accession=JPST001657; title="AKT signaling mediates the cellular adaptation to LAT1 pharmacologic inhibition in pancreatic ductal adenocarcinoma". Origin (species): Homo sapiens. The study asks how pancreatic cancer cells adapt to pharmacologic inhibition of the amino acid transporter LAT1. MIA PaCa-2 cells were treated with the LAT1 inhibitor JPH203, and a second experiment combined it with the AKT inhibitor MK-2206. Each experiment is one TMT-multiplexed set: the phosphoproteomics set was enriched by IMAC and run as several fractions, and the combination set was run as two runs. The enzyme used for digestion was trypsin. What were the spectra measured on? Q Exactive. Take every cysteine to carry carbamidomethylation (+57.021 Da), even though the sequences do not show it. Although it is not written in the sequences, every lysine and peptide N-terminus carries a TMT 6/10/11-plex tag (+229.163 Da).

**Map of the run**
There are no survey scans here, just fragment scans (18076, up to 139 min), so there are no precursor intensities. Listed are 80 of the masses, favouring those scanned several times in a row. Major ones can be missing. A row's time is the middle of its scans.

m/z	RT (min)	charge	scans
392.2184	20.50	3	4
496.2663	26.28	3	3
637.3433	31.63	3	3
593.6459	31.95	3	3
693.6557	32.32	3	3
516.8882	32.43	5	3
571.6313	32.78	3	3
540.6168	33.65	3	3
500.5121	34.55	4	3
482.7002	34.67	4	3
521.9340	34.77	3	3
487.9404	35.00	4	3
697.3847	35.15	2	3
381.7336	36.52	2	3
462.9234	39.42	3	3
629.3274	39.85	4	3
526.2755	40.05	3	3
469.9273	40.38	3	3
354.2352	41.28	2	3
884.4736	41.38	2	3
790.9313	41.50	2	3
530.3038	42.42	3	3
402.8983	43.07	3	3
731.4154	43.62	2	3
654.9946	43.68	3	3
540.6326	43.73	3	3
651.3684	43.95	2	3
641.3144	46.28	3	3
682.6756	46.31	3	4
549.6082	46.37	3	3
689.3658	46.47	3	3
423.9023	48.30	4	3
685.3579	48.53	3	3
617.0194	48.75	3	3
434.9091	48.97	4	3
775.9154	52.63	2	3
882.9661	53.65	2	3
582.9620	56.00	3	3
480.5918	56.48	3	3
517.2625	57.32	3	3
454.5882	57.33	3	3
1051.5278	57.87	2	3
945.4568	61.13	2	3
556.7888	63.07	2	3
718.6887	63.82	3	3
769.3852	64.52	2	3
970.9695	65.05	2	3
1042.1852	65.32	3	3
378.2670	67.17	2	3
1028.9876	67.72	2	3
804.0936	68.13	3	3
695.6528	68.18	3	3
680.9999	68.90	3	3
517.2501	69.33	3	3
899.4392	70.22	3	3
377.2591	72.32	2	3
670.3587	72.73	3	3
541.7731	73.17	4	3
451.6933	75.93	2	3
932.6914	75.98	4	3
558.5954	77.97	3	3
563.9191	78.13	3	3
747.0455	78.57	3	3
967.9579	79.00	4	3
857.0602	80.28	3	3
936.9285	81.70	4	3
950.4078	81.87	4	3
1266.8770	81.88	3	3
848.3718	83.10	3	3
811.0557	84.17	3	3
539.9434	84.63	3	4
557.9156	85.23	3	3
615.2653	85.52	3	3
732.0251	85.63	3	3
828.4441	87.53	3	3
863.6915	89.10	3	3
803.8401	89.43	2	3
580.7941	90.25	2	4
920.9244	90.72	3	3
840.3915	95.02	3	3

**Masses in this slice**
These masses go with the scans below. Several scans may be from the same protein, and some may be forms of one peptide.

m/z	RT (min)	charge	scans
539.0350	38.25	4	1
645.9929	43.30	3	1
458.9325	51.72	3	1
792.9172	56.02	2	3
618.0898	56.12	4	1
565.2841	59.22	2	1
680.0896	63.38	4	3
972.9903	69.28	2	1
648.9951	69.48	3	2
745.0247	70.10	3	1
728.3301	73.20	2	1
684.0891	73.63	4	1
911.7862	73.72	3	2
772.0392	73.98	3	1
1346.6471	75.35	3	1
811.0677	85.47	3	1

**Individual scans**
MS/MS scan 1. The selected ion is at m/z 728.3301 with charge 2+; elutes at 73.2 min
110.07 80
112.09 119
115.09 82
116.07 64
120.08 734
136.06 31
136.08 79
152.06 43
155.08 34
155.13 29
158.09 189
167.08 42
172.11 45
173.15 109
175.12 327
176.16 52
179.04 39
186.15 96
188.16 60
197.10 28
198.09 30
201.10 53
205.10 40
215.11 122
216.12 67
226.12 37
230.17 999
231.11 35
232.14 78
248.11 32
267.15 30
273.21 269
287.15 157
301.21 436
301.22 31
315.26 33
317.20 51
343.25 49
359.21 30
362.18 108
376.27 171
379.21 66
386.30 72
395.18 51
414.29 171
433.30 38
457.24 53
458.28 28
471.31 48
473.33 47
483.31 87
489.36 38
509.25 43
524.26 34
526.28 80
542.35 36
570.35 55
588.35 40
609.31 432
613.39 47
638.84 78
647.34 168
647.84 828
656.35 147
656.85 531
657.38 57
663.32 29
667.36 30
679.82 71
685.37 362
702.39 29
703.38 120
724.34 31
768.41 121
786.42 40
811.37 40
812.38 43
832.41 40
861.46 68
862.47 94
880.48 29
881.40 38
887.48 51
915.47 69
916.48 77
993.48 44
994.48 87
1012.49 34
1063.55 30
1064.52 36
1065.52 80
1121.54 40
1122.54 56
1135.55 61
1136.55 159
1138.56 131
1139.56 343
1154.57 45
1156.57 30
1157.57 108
Assignments:
  175.12 y1
  232.14 y2
  379.21 y3
  301.21 b1
  414.29 b2
  588.35 b4
  703.38 b5
  158.09 y1-NH3
  215.11 y2-NH3
  362.18 y3-NH3
  483.31 b3-H2O
  570.35 b4-H2O
  685.37 b5-H2O
  273.21 a1
  386.30 a2
  473.33 a3
  112.09 immonium R-NH3
  120.08 immonium F
  136.08 immonium Y
  230.17 tag ion
ID: AISSDMY(ph)FGR
Est. probability: 0.65
Other possibilities: AIS(ph)SDMYFGR (0.10); AISS(ph)DMYFGR (0.10); something else (0.15)
From: ADP-ribosylation factor GTPase-activating protein 3 (ARFGAP3, Q9NP61)

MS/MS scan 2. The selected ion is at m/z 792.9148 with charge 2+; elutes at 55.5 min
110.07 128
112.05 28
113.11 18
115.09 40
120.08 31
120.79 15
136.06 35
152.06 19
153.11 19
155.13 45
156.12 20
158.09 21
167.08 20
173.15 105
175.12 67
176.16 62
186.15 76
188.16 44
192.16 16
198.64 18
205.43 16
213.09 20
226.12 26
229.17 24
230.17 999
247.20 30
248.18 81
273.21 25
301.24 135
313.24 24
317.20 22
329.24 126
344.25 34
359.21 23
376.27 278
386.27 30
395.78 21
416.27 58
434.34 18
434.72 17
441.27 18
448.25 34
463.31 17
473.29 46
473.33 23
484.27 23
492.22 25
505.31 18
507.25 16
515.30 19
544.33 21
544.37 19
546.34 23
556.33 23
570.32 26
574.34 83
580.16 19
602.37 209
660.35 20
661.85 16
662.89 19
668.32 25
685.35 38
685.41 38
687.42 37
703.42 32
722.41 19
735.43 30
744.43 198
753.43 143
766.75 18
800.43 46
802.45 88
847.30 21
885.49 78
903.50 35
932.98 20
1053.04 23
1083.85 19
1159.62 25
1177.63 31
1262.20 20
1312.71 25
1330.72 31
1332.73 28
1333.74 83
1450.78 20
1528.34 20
Assignments:
  376.27 y1
  505.31 y2
  602.37 y3
  329.24 b1
  416.27 b2
  473.29 b3
  574.34 b4
  687.42 b5
  802.45 b6
  685.41 y4-H3PO4
  800.43 y5-H3PO4
  556.33 b4-H2O
  885.49 b7-H3PO4
  301.24 a1
  546.34 a4
  230.17 tag ion
ID: VSGTLDT(ph)PEK
Est. probability: 0.99
Other possibilities: -
From: MKI67 FHA domain-interacting nucleolar phosphoprotein (NIFK, Q9BYG3)

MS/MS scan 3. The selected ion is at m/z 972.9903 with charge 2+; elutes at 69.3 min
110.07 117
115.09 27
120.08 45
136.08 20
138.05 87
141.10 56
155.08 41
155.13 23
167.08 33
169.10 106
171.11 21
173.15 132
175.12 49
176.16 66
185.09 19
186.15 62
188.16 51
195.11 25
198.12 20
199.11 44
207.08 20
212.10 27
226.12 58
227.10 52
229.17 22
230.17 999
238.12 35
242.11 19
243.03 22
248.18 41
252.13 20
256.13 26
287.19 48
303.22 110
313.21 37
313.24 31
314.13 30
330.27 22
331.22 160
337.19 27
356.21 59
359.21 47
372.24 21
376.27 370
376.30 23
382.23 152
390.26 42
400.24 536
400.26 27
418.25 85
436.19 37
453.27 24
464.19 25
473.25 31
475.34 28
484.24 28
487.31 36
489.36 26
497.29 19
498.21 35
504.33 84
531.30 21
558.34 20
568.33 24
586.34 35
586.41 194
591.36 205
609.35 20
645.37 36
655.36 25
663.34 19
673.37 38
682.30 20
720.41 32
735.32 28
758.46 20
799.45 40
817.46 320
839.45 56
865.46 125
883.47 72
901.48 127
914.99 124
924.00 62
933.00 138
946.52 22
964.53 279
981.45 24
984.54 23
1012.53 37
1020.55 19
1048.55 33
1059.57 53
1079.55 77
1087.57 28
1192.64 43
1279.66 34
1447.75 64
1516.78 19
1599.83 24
Assignments:
  376.27 y1
  504.33 y2
  591.36 y3
  720.41 y4
  817.46 y5
  964.53 y6
  1079.55 y7
  1192.64 y8
  1279.66 y9
  1447.75 y11
  331.22 b1
  498.21 b2
  981.45 b7
  487.31 y2-NH3
  799.45 y5-H2O
  946.52 y6-H2O
  1516.78 y12-H3PO4
  400.24 b2-H3PO4
  497.29 b3-H3PO4
  568.33 b4-H3PO4
  655.36 b5-H3PO4
  735.32 b5-H2O
  883.47 b7-H3PO4
  303.22 a1
  924.00 prec-H3PO4 2+
  238.12 int(PAS-H2O)
  256.13 int(PAS)
  314.13 int(PES)
  484.24 int(PASLD)
  120.08 immonium F
  230.17 tag ion
ID: TS(ph)PASLDFPESQK
Est. probability: 0.98
Other possibilities: -
From: Chromosome alignment-maintaining phosphoprotein 1 (CHAMP1, Q96JM3)

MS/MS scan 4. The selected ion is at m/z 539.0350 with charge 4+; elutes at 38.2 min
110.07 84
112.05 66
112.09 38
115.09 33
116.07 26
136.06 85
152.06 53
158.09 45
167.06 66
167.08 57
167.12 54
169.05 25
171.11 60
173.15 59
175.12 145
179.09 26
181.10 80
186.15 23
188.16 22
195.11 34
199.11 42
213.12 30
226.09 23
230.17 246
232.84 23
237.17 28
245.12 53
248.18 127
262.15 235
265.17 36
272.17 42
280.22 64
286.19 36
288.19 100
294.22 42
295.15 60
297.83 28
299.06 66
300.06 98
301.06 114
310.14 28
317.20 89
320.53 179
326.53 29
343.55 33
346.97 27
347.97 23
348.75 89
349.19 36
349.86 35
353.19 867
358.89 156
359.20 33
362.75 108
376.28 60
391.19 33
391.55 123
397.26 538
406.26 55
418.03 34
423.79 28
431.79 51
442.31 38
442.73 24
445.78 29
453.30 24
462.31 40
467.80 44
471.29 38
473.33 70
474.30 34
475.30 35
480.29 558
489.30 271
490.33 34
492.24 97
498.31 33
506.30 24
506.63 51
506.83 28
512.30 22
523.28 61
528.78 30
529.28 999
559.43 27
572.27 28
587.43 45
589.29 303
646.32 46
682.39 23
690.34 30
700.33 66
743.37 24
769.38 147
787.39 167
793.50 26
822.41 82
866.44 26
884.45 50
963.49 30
Assignments:
  175.12 y1
  262.15 y2
  391.19 y3
  492.24 y4
  589.29 y5
  295.15 y5 2+
  690.34 y6
  787.39 y7
  884.45 y8
  442.73 y8 2+
  587.43 b1
  294.22 b1 2+
  362.75 b2 2+
  297.83 b3 3+
  359.20 b5 3+
  391.55 b6 3+
  158.09 y1-NH3
  245.12 y2-NH3
  572.27 y5-NH3
  769.38 y7-H2O
  866.44 y8-H2O
  963.49 y9-H2O
  793.50 b3-H3PO4
  397.26 b3-H3PO4 2+
  445.78 b4-H3PO4 2+
  489.30 b5-H3PO4 2+
  529.28 b5-H2O 2+
  559.43 a1
  167.12 int(PP-CO)
  171.11 int(PT-CO)
  181.10 int(PT-H2O)
  195.11 int(PP)
  199.11 int(PT)
  110.07 immonium H
  112.09 immonium R-NH3
  230.17 tag ion
ID: KHS(ph)PSPPPPTPTESR
Est. probability: 0.90
Other possibilities: KHSPS(ph)PPPPTPTESR (0.05)
From: SWI/SNF complex subunit SMARCC1 (SMARCC1, Q92922)

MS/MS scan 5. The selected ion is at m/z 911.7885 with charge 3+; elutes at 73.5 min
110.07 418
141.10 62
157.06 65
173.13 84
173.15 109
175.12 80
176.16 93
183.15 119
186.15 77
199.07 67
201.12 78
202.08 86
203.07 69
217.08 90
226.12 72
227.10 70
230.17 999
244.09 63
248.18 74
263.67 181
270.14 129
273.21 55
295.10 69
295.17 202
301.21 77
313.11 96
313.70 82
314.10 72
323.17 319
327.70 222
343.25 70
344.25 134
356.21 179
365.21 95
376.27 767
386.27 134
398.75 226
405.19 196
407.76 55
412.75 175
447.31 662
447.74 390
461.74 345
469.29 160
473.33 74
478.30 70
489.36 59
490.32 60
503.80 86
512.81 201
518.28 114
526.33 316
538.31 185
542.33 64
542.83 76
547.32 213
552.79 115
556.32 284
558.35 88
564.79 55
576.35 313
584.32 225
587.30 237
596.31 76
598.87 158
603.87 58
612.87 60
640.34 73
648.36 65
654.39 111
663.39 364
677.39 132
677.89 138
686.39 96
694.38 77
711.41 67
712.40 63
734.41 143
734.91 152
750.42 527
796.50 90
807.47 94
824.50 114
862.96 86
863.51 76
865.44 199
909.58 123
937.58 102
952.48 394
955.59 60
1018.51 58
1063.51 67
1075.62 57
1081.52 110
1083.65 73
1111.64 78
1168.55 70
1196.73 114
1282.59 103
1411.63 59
Assignments:
  376.27 y1
  447.31 y2
  576.35 y3
  663.39 y4
  750.42 y5
  865.44 y6
  952.48 y7
  1081.52 y8
  1168.55 y9
  1282.59 y10
  1411.63 y11
  386.27 b1
  405.19 b5 2+
  461.74 b6 2+
  518.28 b7 2+
  558.35 y3-H2O
  1063.51 y8-H2O
  526.33 b3-H3PO4
  263.67 b3-H3PO4 2+
  654.39 b4-H3PO4
  327.70 b4-H3PO4 2+
  711.41 b5-H3PO4
  356.21 b5-H3PO4 2+
  824.50 b6-H3PO4
  412.75 b6-H3PO4 2+
  937.58 b7-H3PO4
  469.29 b7-H3PO4 2+
  512.81 b8-H3PO4 2+
  552.79 b8-H2O 2+
  1111.64 b9-H3PO4
  556.32 b9-H3PO4 2+
  612.87 b10-H3PO4 2+
  677.39 b11-H3PO4 2+
  734.41 b12-H3PO4 2+
  596.31 a3
  173.13 int(LS-CO)
  199.07 int(SE-H2O)
  201.12 int(LS)
  202.08 int(NS)
  203.07 int(SD)
  217.08 int(SE)
  244.09 int(EN)
  230.17 tag ion
  677.89 b11-H3PO4 2+ M+1
  734.91 b12-H3PO4 2+ M+1
ID: RAS(ph)QGLLSSIENSESDSSEAK
Est. probability: 0.90
Other possibilities: -
From: Telomere-associated protein RIF1 (RIF1, Q5UIP0)

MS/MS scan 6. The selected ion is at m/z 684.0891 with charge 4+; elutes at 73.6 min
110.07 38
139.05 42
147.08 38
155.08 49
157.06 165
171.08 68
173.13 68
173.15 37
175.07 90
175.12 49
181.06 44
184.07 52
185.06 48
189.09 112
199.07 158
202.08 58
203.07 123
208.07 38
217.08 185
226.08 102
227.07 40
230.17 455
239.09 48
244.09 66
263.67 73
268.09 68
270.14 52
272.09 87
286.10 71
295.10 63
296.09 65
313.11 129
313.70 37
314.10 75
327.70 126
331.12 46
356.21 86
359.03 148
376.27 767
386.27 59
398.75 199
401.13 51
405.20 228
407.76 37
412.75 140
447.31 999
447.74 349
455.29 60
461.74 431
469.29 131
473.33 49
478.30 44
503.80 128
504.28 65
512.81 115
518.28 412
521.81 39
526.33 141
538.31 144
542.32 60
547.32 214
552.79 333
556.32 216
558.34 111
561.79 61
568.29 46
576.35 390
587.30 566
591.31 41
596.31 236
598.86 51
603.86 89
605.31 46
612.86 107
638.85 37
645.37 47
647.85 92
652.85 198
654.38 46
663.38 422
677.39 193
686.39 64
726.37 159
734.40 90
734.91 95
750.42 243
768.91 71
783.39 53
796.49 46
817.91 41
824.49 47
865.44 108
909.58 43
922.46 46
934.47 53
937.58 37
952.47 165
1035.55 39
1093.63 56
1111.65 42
Same neutral mass as scan 5, at another charge and at about the same time. Recurring here: that scan's b7 2+, y1, y2, y3, y4, y5, y6 and y7.
Assignments:
  376.27 y1
  447.31 y2
  576.35 y3
  663.38 y4
  750.42 y5
  865.44 y6
  952.47 y7
  386.27 b1
  405.20 b5 2+
  922.46 b6
  461.74 b6 2+
  1035.55 b7
  518.28 b7 2+
  561.79 b8 2+
  605.31 b9 2+
  726.37 b11 2+
  783.39 b12 2+
  558.34 y3-H2O
  645.37 y4-H2O
  934.47 y7-H2O
  526.33 b3-H3PO4
  263.67 b3-H3PO4 2+
  654.38 b4-H3PO4
  327.70 b4-H3PO4 2+
  356.21 b5-H3PO4 2+
  824.49 b6-H3PO4
  412.75 b6-H3PO4 2+
  937.58 b7-H3PO4
  469.29 b7-H3PO4 2+
  512.81 b8-H3PO4 2+
  552.79 b8-H2O 2+
  1111.65 b9-H3PO4
  556.32 b9-H3PO4 2+
  612.86 b10-H3PO4 2+
  652.85 b10-H2O 2+
  677.39 b11-H3PO4 2+
  734.40 b12-H3PO4 2+
  817.91 b13-H2O 2+
  596.31 a3
  147.08 int(SS-CO)
  157.06 int(SS-H2O)
  175.07 int(SS)
  184.07 int(NS-H2O)
  185.06 int(SD-H2O)
  189.09 int(SE-CO)
  199.07 int(SE-H2O)
  202.08 int(NS)
  203.07 int(SD)
  217.08 int(SE)
  226.08 int(EN-H2O)
  244.09 int(EN)
  313.11 int(ENS-H2O)
  331.12 int(ENS)
  230.17 tag ion
  734.91 b12-H3PO4 2+ M+1
ID: RAS(ph)QGLLSSIENSESDSSEAK
Est. probability: 0.99
Other possibilities: -
From: Telomere-associated protein RIF1 (RIF1, Q5UIP0)

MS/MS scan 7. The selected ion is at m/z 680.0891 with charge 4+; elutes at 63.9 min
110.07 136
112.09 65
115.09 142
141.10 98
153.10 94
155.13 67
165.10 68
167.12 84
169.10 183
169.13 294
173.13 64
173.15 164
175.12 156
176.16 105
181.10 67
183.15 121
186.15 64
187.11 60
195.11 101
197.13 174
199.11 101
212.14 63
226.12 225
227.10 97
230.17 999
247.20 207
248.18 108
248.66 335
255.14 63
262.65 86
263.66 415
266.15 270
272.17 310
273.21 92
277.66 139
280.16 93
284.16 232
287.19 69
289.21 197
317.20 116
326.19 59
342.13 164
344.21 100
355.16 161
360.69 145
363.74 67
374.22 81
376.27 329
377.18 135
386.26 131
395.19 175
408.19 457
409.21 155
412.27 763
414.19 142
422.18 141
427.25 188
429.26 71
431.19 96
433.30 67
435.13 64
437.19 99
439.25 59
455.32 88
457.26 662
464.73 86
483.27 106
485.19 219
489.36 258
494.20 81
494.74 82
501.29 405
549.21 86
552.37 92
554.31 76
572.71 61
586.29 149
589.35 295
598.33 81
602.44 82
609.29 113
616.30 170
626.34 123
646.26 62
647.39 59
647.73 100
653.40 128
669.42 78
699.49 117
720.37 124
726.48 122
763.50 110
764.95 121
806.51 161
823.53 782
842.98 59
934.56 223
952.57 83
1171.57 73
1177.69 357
Assignments: none
ID: unassigned

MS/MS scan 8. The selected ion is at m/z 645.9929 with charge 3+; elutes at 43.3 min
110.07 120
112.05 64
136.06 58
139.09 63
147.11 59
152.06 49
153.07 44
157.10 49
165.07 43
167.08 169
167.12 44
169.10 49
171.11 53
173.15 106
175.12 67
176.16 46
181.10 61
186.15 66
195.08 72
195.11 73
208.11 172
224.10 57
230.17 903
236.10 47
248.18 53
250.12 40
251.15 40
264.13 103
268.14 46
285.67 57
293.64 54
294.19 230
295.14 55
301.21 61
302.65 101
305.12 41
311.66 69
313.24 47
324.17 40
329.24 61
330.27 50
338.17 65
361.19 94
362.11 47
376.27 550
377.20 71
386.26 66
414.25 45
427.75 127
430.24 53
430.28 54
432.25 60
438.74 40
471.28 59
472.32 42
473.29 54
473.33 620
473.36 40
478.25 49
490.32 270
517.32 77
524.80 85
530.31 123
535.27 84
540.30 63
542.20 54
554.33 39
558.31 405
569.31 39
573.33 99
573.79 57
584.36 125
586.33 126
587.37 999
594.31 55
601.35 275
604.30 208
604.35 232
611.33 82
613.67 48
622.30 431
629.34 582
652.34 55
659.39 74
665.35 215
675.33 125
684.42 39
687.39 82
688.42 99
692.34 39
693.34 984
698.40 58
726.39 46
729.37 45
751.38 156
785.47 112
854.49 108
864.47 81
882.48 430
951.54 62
Assignments:
  376.27 y1
  490.32 y2
  587.37 y3
  294.19 y3 2+
  688.42 y4
  785.47 y5
  573.79 y8 2+
  377.20 b1
  478.25 b2
  535.27 b3
  622.30 b4
  693.34 b5
  473.29 y2-NH3
  285.67 y3-NH3 2+
  854.49 y6-H3PO4
  427.75 y6-H3PO4 2+
  951.54 y7-H3PO4
  524.80 y8-H3PO4 2+
  573.33 y9-H3PO4 2+
  692.34 y11-H2O 2+
  414.25 b2-CH4SO
  471.28 b3-CH4SO
  558.31 b4-CH4SO
  604.30 b4-H2O
  629.34 b5-CH4SO
  675.33 b5-H2O
  726.39 b6-CH4SO
  594.31 a4
  665.35 a5
  362.11 int(PPS(ph))
  230.17 tag ion
ID: M(ox)TGSAPPPS(ph)PTPNK
Est. probability: 0.98
Other possibilities: -
From: Zinc finger MYM-type protein 2 (ZMYM2, Q9UBW7)

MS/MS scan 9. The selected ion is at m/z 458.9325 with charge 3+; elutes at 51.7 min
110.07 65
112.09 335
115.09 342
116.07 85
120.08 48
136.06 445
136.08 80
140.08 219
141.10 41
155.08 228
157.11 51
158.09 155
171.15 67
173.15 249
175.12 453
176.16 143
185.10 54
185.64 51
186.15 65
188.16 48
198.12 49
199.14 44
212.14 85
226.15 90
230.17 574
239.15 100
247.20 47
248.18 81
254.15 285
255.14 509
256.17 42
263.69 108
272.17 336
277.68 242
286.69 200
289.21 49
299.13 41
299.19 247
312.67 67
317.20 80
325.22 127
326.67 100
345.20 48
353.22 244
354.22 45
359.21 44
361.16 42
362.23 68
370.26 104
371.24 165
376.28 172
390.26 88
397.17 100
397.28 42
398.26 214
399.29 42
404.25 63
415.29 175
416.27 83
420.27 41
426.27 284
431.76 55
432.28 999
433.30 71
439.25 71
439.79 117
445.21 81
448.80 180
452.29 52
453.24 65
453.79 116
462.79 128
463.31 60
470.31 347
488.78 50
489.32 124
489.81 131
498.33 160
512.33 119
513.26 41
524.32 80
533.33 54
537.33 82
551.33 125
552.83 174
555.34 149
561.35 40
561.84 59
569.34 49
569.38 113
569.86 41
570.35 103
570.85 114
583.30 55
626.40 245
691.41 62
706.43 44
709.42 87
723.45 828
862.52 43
Assignments:
  175.12 y1
  272.17 y2
  371.24 y3
  470.31 y4
  626.40 y6
  723.45 y7
  362.23 y7 2+
  489.81 y9 2+
  397.17 b1
  326.67 b3 2+
  453.24 b6 2+
  157.11 y1-H2O
  158.09 y1-NH3
  255.14 y2-NH3
  354.22 y3-NH3
  706.43 y7-NH3
  862.52 y8-NH3
  431.76 y8-NH3 2+
  398.26 b2-H3PO4
  277.68 b3-H3PO4 2+
  404.25 b6-H3PO4 2+
  453.79 b7-H3PO4 2+
  426.27 prec-H3PO4 3+
  254.15 int(PGV)
  256.17 int(GVV)
  353.22 int(PGVV)
  452.29 int(PGVVV)
  112.09 immonium R-NH3
  230.17 tag ion
ID: S(ph)VRPGVVVPR
Est. probability: 0.99
Other possibilities: -
From: Ankyrin repeat domain-containing protein 33B (ANKRD33B, A6NCL7)

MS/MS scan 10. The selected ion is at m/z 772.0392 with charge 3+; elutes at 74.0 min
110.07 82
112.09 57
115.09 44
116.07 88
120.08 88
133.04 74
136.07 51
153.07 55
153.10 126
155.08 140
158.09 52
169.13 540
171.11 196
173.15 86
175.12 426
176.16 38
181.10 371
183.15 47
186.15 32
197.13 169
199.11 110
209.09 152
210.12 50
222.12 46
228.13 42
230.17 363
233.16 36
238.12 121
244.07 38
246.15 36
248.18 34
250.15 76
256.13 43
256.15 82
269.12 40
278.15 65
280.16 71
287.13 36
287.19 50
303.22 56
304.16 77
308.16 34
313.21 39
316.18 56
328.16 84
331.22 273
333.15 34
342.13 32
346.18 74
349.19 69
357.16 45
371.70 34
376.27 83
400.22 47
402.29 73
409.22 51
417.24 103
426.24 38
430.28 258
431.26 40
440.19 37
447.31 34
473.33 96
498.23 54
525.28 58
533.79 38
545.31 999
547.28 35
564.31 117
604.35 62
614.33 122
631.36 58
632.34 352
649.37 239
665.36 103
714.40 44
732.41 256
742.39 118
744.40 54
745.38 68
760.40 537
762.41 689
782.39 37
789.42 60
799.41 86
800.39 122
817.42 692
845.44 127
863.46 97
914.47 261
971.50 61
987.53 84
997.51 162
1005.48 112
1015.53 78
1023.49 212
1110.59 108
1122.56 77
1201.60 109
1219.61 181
Assignments:
  175.12 y1
  304.16 y2
  417.24 y3
  564.31 y4
  665.36 y5
  762.41 y6
  863.46 y7
  1023.49 y8
  1122.56 y9
  1219.61 y10
  331.22 b1
  430.28 b2
  545.31 b3
  632.34 b4
  760.40 b5
  817.42 b6
  914.47 b7
  158.09 y1-NH3
  287.13 y2-NH3
  400.22 y3-NH3
  547.28 y4-NH3
  744.40 y6-H2O
  745.38 y6-NH3
  845.44 y7-H2O
  1005.48 y8-H2O
  1201.60 y10-H2O
  614.33 b4-H2O
  742.39 b5-H2O
  799.41 b6-H2O
  800.39 b6-NH3
  997.51 b8-H3PO4
  303.22 a1
  402.29 a2
  604.35 a4
  732.41 a5
  789.42 a6
  155.08 int(GP)
  169.13 int(PV-CO)
  171.11 int(TP-CO)
  181.10 int(TP-H2O)
  197.13 int(PV)
  199.11 int(TP)
  328.16 int(PTF-H2O)
  346.18 int(PTF)
  357.16 int(PVC)
  112.09 immonium R-NH3
  120.08 immonium F
  133.04 immonium C(cam)
  230.17 tag ion
ID: TVDSQGPT(ph)PVCTPTFLER
Est. probability: 0.99
Other possibilities: -
From: MKI67 FHA domain-interacting nucleolar phosphoprotein (NIFK, Q9BYG3)

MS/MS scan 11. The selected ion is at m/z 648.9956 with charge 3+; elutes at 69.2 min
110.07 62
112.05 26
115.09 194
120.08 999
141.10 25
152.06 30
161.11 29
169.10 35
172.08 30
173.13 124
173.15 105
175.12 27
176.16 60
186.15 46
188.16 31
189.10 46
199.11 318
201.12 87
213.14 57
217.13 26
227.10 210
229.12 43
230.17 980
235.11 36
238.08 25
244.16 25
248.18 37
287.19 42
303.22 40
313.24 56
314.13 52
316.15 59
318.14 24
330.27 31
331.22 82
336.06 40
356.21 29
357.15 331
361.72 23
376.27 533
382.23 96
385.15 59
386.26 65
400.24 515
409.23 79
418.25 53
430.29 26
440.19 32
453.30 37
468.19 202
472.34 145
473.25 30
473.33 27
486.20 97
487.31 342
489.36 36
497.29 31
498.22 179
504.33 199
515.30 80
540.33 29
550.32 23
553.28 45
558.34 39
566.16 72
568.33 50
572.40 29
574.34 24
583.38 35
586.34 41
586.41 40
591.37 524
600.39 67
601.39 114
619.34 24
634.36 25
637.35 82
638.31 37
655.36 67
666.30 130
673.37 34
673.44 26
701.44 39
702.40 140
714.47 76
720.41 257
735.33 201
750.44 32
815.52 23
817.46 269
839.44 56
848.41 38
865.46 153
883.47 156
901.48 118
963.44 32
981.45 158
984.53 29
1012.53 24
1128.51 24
The same neutral mass as scan 3, in a different charge state and at about the same time. Shared peaks include scan 3's b1, b2, b7, y1, y2, y3, y4 and y5.
Assignments:
  376.27 y1
  504.33 y2
  591.37 y3
  720.41 y4
  817.46 y5
  409.23 y5 2+
  331.22 b1
  498.22 b2
  666.30 b4
  981.45 b7
  1128.51 b8
  487.31 y2-NH3
  244.16 y2-NH3 2+
  574.34 y3-NH3
  702.40 y4-H2O
  400.24 b2-H3PO4
  497.29 b3-H3PO4
  568.33 b4-H3PO4
  655.36 b5-H3PO4
  735.33 b5-H2O
  848.41 b6-H2O
  883.47 b7-H3PO4
  963.44 b7-H2O
  303.22 a1
  638.31 a4
  141.10 int(PA-CO)
  169.10 int(PA)
  173.13 int(SL-CO)
  199.11 int(PE-CO)
  201.12 int(SL)
  227.10 int(PE)
  229.12 int(LD)
  314.13 int(PES)
  316.15 int(SLD)
  120.08 immonium F
  230.17 tag ion
ID: TS(ph)PASLDFPESQK
Est. probability: 0.95
Other possibilities: -
From: Chromosome alignment-maintaining phosphoprotein 1 (CHAMP1, Q96JM3)

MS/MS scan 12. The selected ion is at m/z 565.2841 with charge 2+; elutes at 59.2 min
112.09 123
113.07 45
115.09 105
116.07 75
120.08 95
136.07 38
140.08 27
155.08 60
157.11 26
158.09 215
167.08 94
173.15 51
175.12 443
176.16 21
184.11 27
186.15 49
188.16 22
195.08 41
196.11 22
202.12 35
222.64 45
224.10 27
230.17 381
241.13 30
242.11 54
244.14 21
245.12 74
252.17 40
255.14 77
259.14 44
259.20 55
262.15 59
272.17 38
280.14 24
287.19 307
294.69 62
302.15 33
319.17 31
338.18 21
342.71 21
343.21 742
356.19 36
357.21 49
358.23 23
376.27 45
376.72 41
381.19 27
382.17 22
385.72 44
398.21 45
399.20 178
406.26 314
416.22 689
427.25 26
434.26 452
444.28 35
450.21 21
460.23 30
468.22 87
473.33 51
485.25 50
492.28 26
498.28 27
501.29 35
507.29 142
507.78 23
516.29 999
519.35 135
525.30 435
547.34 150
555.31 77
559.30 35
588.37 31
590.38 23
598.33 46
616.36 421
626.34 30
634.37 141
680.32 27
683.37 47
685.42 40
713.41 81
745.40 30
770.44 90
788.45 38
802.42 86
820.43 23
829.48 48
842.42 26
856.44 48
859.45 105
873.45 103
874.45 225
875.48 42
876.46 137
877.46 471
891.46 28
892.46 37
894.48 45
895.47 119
Assignments:
  175.12 y1
  262.15 y2
  319.17 y3
  416.22 y4
  287.19 b1
  434.26 b2
  547.34 b3
  157.11 y1-H2O
  158.09 y1-NH3
  244.14 y2-H2O
  245.12 y2-NH3
  302.15 y3-NH3
  398.21 y4-H2O
  399.20 y4-NH3
  485.25 y5-H3PO4
  598.33 y6-H3PO4
  745.40 y7-H3PO4
  616.36 b4-H3PO4
  713.41 b5-H3PO4
  770.44 b6-H3PO4
  259.20 a1
  406.26 a2
  519.35 a3
  516.29 prec-H3PO4 2+
  155.08 int(PG)
  224.10 int(PGS-H2O)
  242.11 int(PGS)
  112.09 immonium R-NH3
  120.08 immonium F
  230.17 tag ion
ID: GFLS(ph)PGSR
Est. probability: 0.99
Other possibilities: -
From: Telomere-associated protein RIF1 (RIF1, Q5UIP0)

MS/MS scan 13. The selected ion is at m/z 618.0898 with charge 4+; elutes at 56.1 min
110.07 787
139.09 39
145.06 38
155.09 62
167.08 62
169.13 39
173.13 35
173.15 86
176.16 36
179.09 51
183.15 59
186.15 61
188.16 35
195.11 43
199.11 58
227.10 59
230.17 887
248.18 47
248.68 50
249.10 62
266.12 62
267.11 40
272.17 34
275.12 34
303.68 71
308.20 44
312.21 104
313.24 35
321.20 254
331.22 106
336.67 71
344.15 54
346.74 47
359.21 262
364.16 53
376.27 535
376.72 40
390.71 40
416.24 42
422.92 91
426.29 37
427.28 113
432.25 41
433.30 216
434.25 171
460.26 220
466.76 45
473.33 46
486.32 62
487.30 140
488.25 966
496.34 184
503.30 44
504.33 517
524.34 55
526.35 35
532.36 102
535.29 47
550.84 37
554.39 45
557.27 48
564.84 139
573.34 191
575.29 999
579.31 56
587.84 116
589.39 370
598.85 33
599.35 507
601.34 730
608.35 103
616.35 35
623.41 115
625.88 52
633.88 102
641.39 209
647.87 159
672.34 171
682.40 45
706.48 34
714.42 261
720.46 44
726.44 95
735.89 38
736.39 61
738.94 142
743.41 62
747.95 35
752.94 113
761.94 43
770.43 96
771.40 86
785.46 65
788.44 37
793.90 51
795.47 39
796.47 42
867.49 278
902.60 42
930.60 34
Assignments:
  376.27 y1
  504.33 y2
  641.39 y3
  321.20 y3 2+
  770.43 y4
  867.49 y5
  434.25 y5 2+
  587.84 y8 2+
  359.21 b1
  460.26 b2
  575.29 b3
  672.34 b4
  771.40 b5
  564.84 b6 2+
  486.32 y2-H2O
  487.30 y2-NH3
  376.72 y4-H2O 2+
  557.27 b3-H2O
  599.35 b7-H3PO4 2+
  647.87 b8-H3PO4 2+
  752.94 b10-H3PO4 2+
  331.22 a1
  743.41 a5
  195.11 int(PP)
  199.11 int(PE-CO)
  227.10 int(PE)
  249.10 int(EH-H2O)
  266.12 int(HQ)
  267.11 int(EH)
  308.20 int(PPL)
  364.16 int(PEH)
  554.39 int(PVK)
  110.07 immonium H
  230.17 tag ion
ID: ETDPVKS(ph)PPLPEHQK
Est. probability: 0.99
Other possibilities: -
From: Chromosome alignment-maintaining phosphoprotein 1 (CHAMP1, Q96JM3)

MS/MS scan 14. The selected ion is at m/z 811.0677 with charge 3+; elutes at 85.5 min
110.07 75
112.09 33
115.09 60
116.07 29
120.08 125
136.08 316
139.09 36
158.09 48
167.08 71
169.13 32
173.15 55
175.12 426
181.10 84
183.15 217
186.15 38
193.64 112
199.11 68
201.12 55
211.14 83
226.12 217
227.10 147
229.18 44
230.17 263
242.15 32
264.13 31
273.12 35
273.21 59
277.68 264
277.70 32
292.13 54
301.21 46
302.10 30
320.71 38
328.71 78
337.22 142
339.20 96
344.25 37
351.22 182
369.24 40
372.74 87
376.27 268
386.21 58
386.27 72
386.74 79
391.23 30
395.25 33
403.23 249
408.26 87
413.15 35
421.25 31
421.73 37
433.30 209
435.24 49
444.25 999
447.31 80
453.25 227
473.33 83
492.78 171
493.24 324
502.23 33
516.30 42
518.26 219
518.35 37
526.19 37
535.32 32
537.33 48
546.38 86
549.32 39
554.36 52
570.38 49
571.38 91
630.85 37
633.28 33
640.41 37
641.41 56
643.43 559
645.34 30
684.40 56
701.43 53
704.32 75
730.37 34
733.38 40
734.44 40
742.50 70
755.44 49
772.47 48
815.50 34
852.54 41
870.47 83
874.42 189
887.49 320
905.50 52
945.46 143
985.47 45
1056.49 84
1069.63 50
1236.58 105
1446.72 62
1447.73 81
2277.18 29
Assignments:
  175.12 y1
  403.23 y3
  518.26 y4
  633.28 y5
  704.32 y6
  874.42 y8
  945.46 y9
  1236.58 y11
  1446.72 y13
  386.27 b1
  193.64 b1 2+
  985.47 b6
  493.24 b6 2+
  158.09 y1-NH3
  273.12 y2-NH3
  386.21 y3-NH3
  1056.49 y10-NH3
  554.36 b3-H3PO4
  277.68 b3-H3PO4 2+
  701.43 b4-H3PO4
  351.22 b4-H3PO4 2+
  772.47 b5-H3PO4
  386.74 b5-H3PO4 2+
  887.49 b6-H3PO4
  444.25 b6-H3PO4 2+
  492.78 b7-H3PO4 2+
  549.32 b8-H3PO4 2+
  630.85 b9-H3PO4 2+
  183.15 int(PI-CO)
  211.14 int(PI)
  242.15 int(AGL)
  264.13 int(YQ-CO)
  292.13 int(YQ)
  302.10 int(ADD)
  112.09 immonium R-NH3
  120.08 immonium F
  136.08 immonium Y
  230.17 tag ion
  1447.73 y13 M+1
ID: RVS(ph)FADPIYQAGLADDIDR
Est. probability: 0.99
Other possibilities: -
From: Telomere-associated protein RIF1 (RIF1, Q5UIP0)

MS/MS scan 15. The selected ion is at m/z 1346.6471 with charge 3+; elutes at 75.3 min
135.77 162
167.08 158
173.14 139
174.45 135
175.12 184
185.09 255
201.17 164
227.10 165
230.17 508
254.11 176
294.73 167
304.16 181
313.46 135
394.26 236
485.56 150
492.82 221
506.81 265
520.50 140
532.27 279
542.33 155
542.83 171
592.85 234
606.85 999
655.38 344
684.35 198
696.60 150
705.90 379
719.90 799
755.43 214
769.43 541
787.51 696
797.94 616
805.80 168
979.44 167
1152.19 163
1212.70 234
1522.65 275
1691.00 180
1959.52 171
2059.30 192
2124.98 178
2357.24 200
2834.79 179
Assignments:
  175.12 y1
  304.16 y2
  532.27 y4
  1522.65 y13
  787.51 b3
  394.26 b3 2+
  506.81 b6 2+
  542.33 b7 2+
  1212.70 b8
  606.85 b8 2+
  655.38 b9 2+
  719.90 b10 2+
  769.43 b11 2+
  797.94 b12 2+
  167.08 int(PS-H2O)
  185.09 int(PS)
  227.10 int(EP)
  230.17 tag ion
  542.83 b7 2+ M+1
ID: EAKPGAAEPEVGVPSSLSPSS(ph)PSSSWTETDVEER
Est. probability: 0.40
Other possibilities: EAKPGAAEPEVGVPSSLS(ph)PSSPSSSWTETDVEER (0.20); EAKPGAAEPEVGVPS(ph)SLSPSSPSSSWTETDVEER (0.10); EAKPGAAEPEVGVPSSLSPS(ph)SPSSSWTETDVEER (0.10); something else (0.20)
From: 2',5'-phosphodiesterase 12 (PDE12, Q6L8Q7), if the peptide is right

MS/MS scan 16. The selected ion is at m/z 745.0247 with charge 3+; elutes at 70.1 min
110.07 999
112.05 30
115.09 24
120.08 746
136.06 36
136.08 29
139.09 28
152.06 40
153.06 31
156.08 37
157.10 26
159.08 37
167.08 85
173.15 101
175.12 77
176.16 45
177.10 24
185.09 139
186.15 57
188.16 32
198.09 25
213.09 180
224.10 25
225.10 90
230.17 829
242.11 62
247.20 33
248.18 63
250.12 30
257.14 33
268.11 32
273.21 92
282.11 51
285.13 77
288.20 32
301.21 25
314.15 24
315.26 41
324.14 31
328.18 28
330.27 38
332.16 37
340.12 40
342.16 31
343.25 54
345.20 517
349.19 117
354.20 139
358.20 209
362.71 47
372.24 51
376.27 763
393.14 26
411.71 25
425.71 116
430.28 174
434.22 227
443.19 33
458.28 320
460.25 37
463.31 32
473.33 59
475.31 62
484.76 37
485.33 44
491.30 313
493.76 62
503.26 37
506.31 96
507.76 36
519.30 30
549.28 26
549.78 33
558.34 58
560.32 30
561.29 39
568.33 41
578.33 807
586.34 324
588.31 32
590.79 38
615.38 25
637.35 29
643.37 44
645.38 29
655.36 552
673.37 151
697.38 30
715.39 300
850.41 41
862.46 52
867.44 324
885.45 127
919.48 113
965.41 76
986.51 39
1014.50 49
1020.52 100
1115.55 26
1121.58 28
Assignments:
  376.27 y1
  491.30 y2
  578.33 y3
  715.39 y4
  358.20 y4 2+
  862.46 y5
  919.48 y6
  460.25 y6 2+
  1020.52 y7
  1121.58 y8
  561.29 y8 2+
  345.20 b1
  458.28 b2
  586.34 b3
  965.41 b6
  560.32 y3-H2O
  697.38 y4-H2O
  349.19 y4-H2O 2+
  568.33 b3-H2O
  655.36 b4-H3PO4
  867.44 b6-H3PO4
  1014.50 b7-H3PO4
  1115.55 b8-H3PO4
  430.28 a2
  558.34 a3
  159.08 int(TG)
  185.09 int(PD-CO)
  213.09 int(PD)
  225.10 int(HS)
  257.14 int(FH-CO)
  285.13 int(FH)
  340.12 int(HSD)
  342.16 int(GFH)
  110.07 immonium H
  120.08 immonium F
  230.17 tag ion
ID: DLQS(ph)PDFTTGFHSDK
Est. probability: 0.99
Other possibilities: -
From: Inhibitor of Bruton tyrosine kinase (IBTK, Q9P2D0)

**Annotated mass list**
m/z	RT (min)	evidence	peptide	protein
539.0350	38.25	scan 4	KHS(ph)PSPPPPTPTESR (site uncertain)	SMARCC1
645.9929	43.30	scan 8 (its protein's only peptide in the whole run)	M(ox)TGSAPPPS(ph)PTPNK	ZMYM2 (rests on one peptide)
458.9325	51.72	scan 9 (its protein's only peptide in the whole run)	S(ph)VRPGVVVPR	ANKRD33B (rests on one peptide)
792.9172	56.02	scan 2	VSGTLDT(ph)PEK	NIFK
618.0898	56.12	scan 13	ETDPVKS(ph)PPLPEHQK	CHAMP1
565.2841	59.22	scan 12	GFLS(ph)PGSR	RIF1
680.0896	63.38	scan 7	unknown	-
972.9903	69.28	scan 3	TS(ph)PASLDFPESQK	CHAMP1
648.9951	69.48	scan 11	TS(ph)PASLDFPESQK	CHAMP1
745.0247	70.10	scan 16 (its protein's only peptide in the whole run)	DLQS(ph)PDFTTGFHSDK	IBTK (rests on one peptide)
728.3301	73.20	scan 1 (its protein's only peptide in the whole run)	AISSDMY(ph)FGR (site uncertain)	ARFGAP3 (rests on one peptide)
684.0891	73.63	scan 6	RAS(ph)QGLLSSIENSESDSSEAK	RIF1
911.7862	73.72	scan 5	RAS(ph)QGLLSSIENSESDSSEAK	RIF1
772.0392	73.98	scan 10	TVDSQGPT(ph)PVCTPTFLER	NIFK
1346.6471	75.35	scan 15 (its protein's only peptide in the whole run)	EAKPGAAEPEVGVPSSLSPSS(ph)PSSSWTETDVEER (only a guess)	PDE12, if the peptide is right (rests on one peptide)
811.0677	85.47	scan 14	RVS(ph)FADPIYQAGLADDIDR	RIF1

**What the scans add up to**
- Scans 2 and 10: 2 peptides of MKI67 FHA domain-interacting nucleolar phosphoprotein (NIFK, Q9BYG3). These scans cover residues 217-244 of its 293 residues.
- Scans 3, 11 and 13: 2 peptides of Chromosome alignment-maintaining phosphoprotein 1 (CHAMP1, Q96JM3). These scans cover residues 102-116 and 458-470 of its 812 residues.
- Scans 5, 6, 12 and 14: 3 peptides of Telomere-associated protein RIF1 (RIF1, Q5UIP0). These scans cover residues 1540-1560, 2203-2221 and 2257-2264 of its 2472 residues.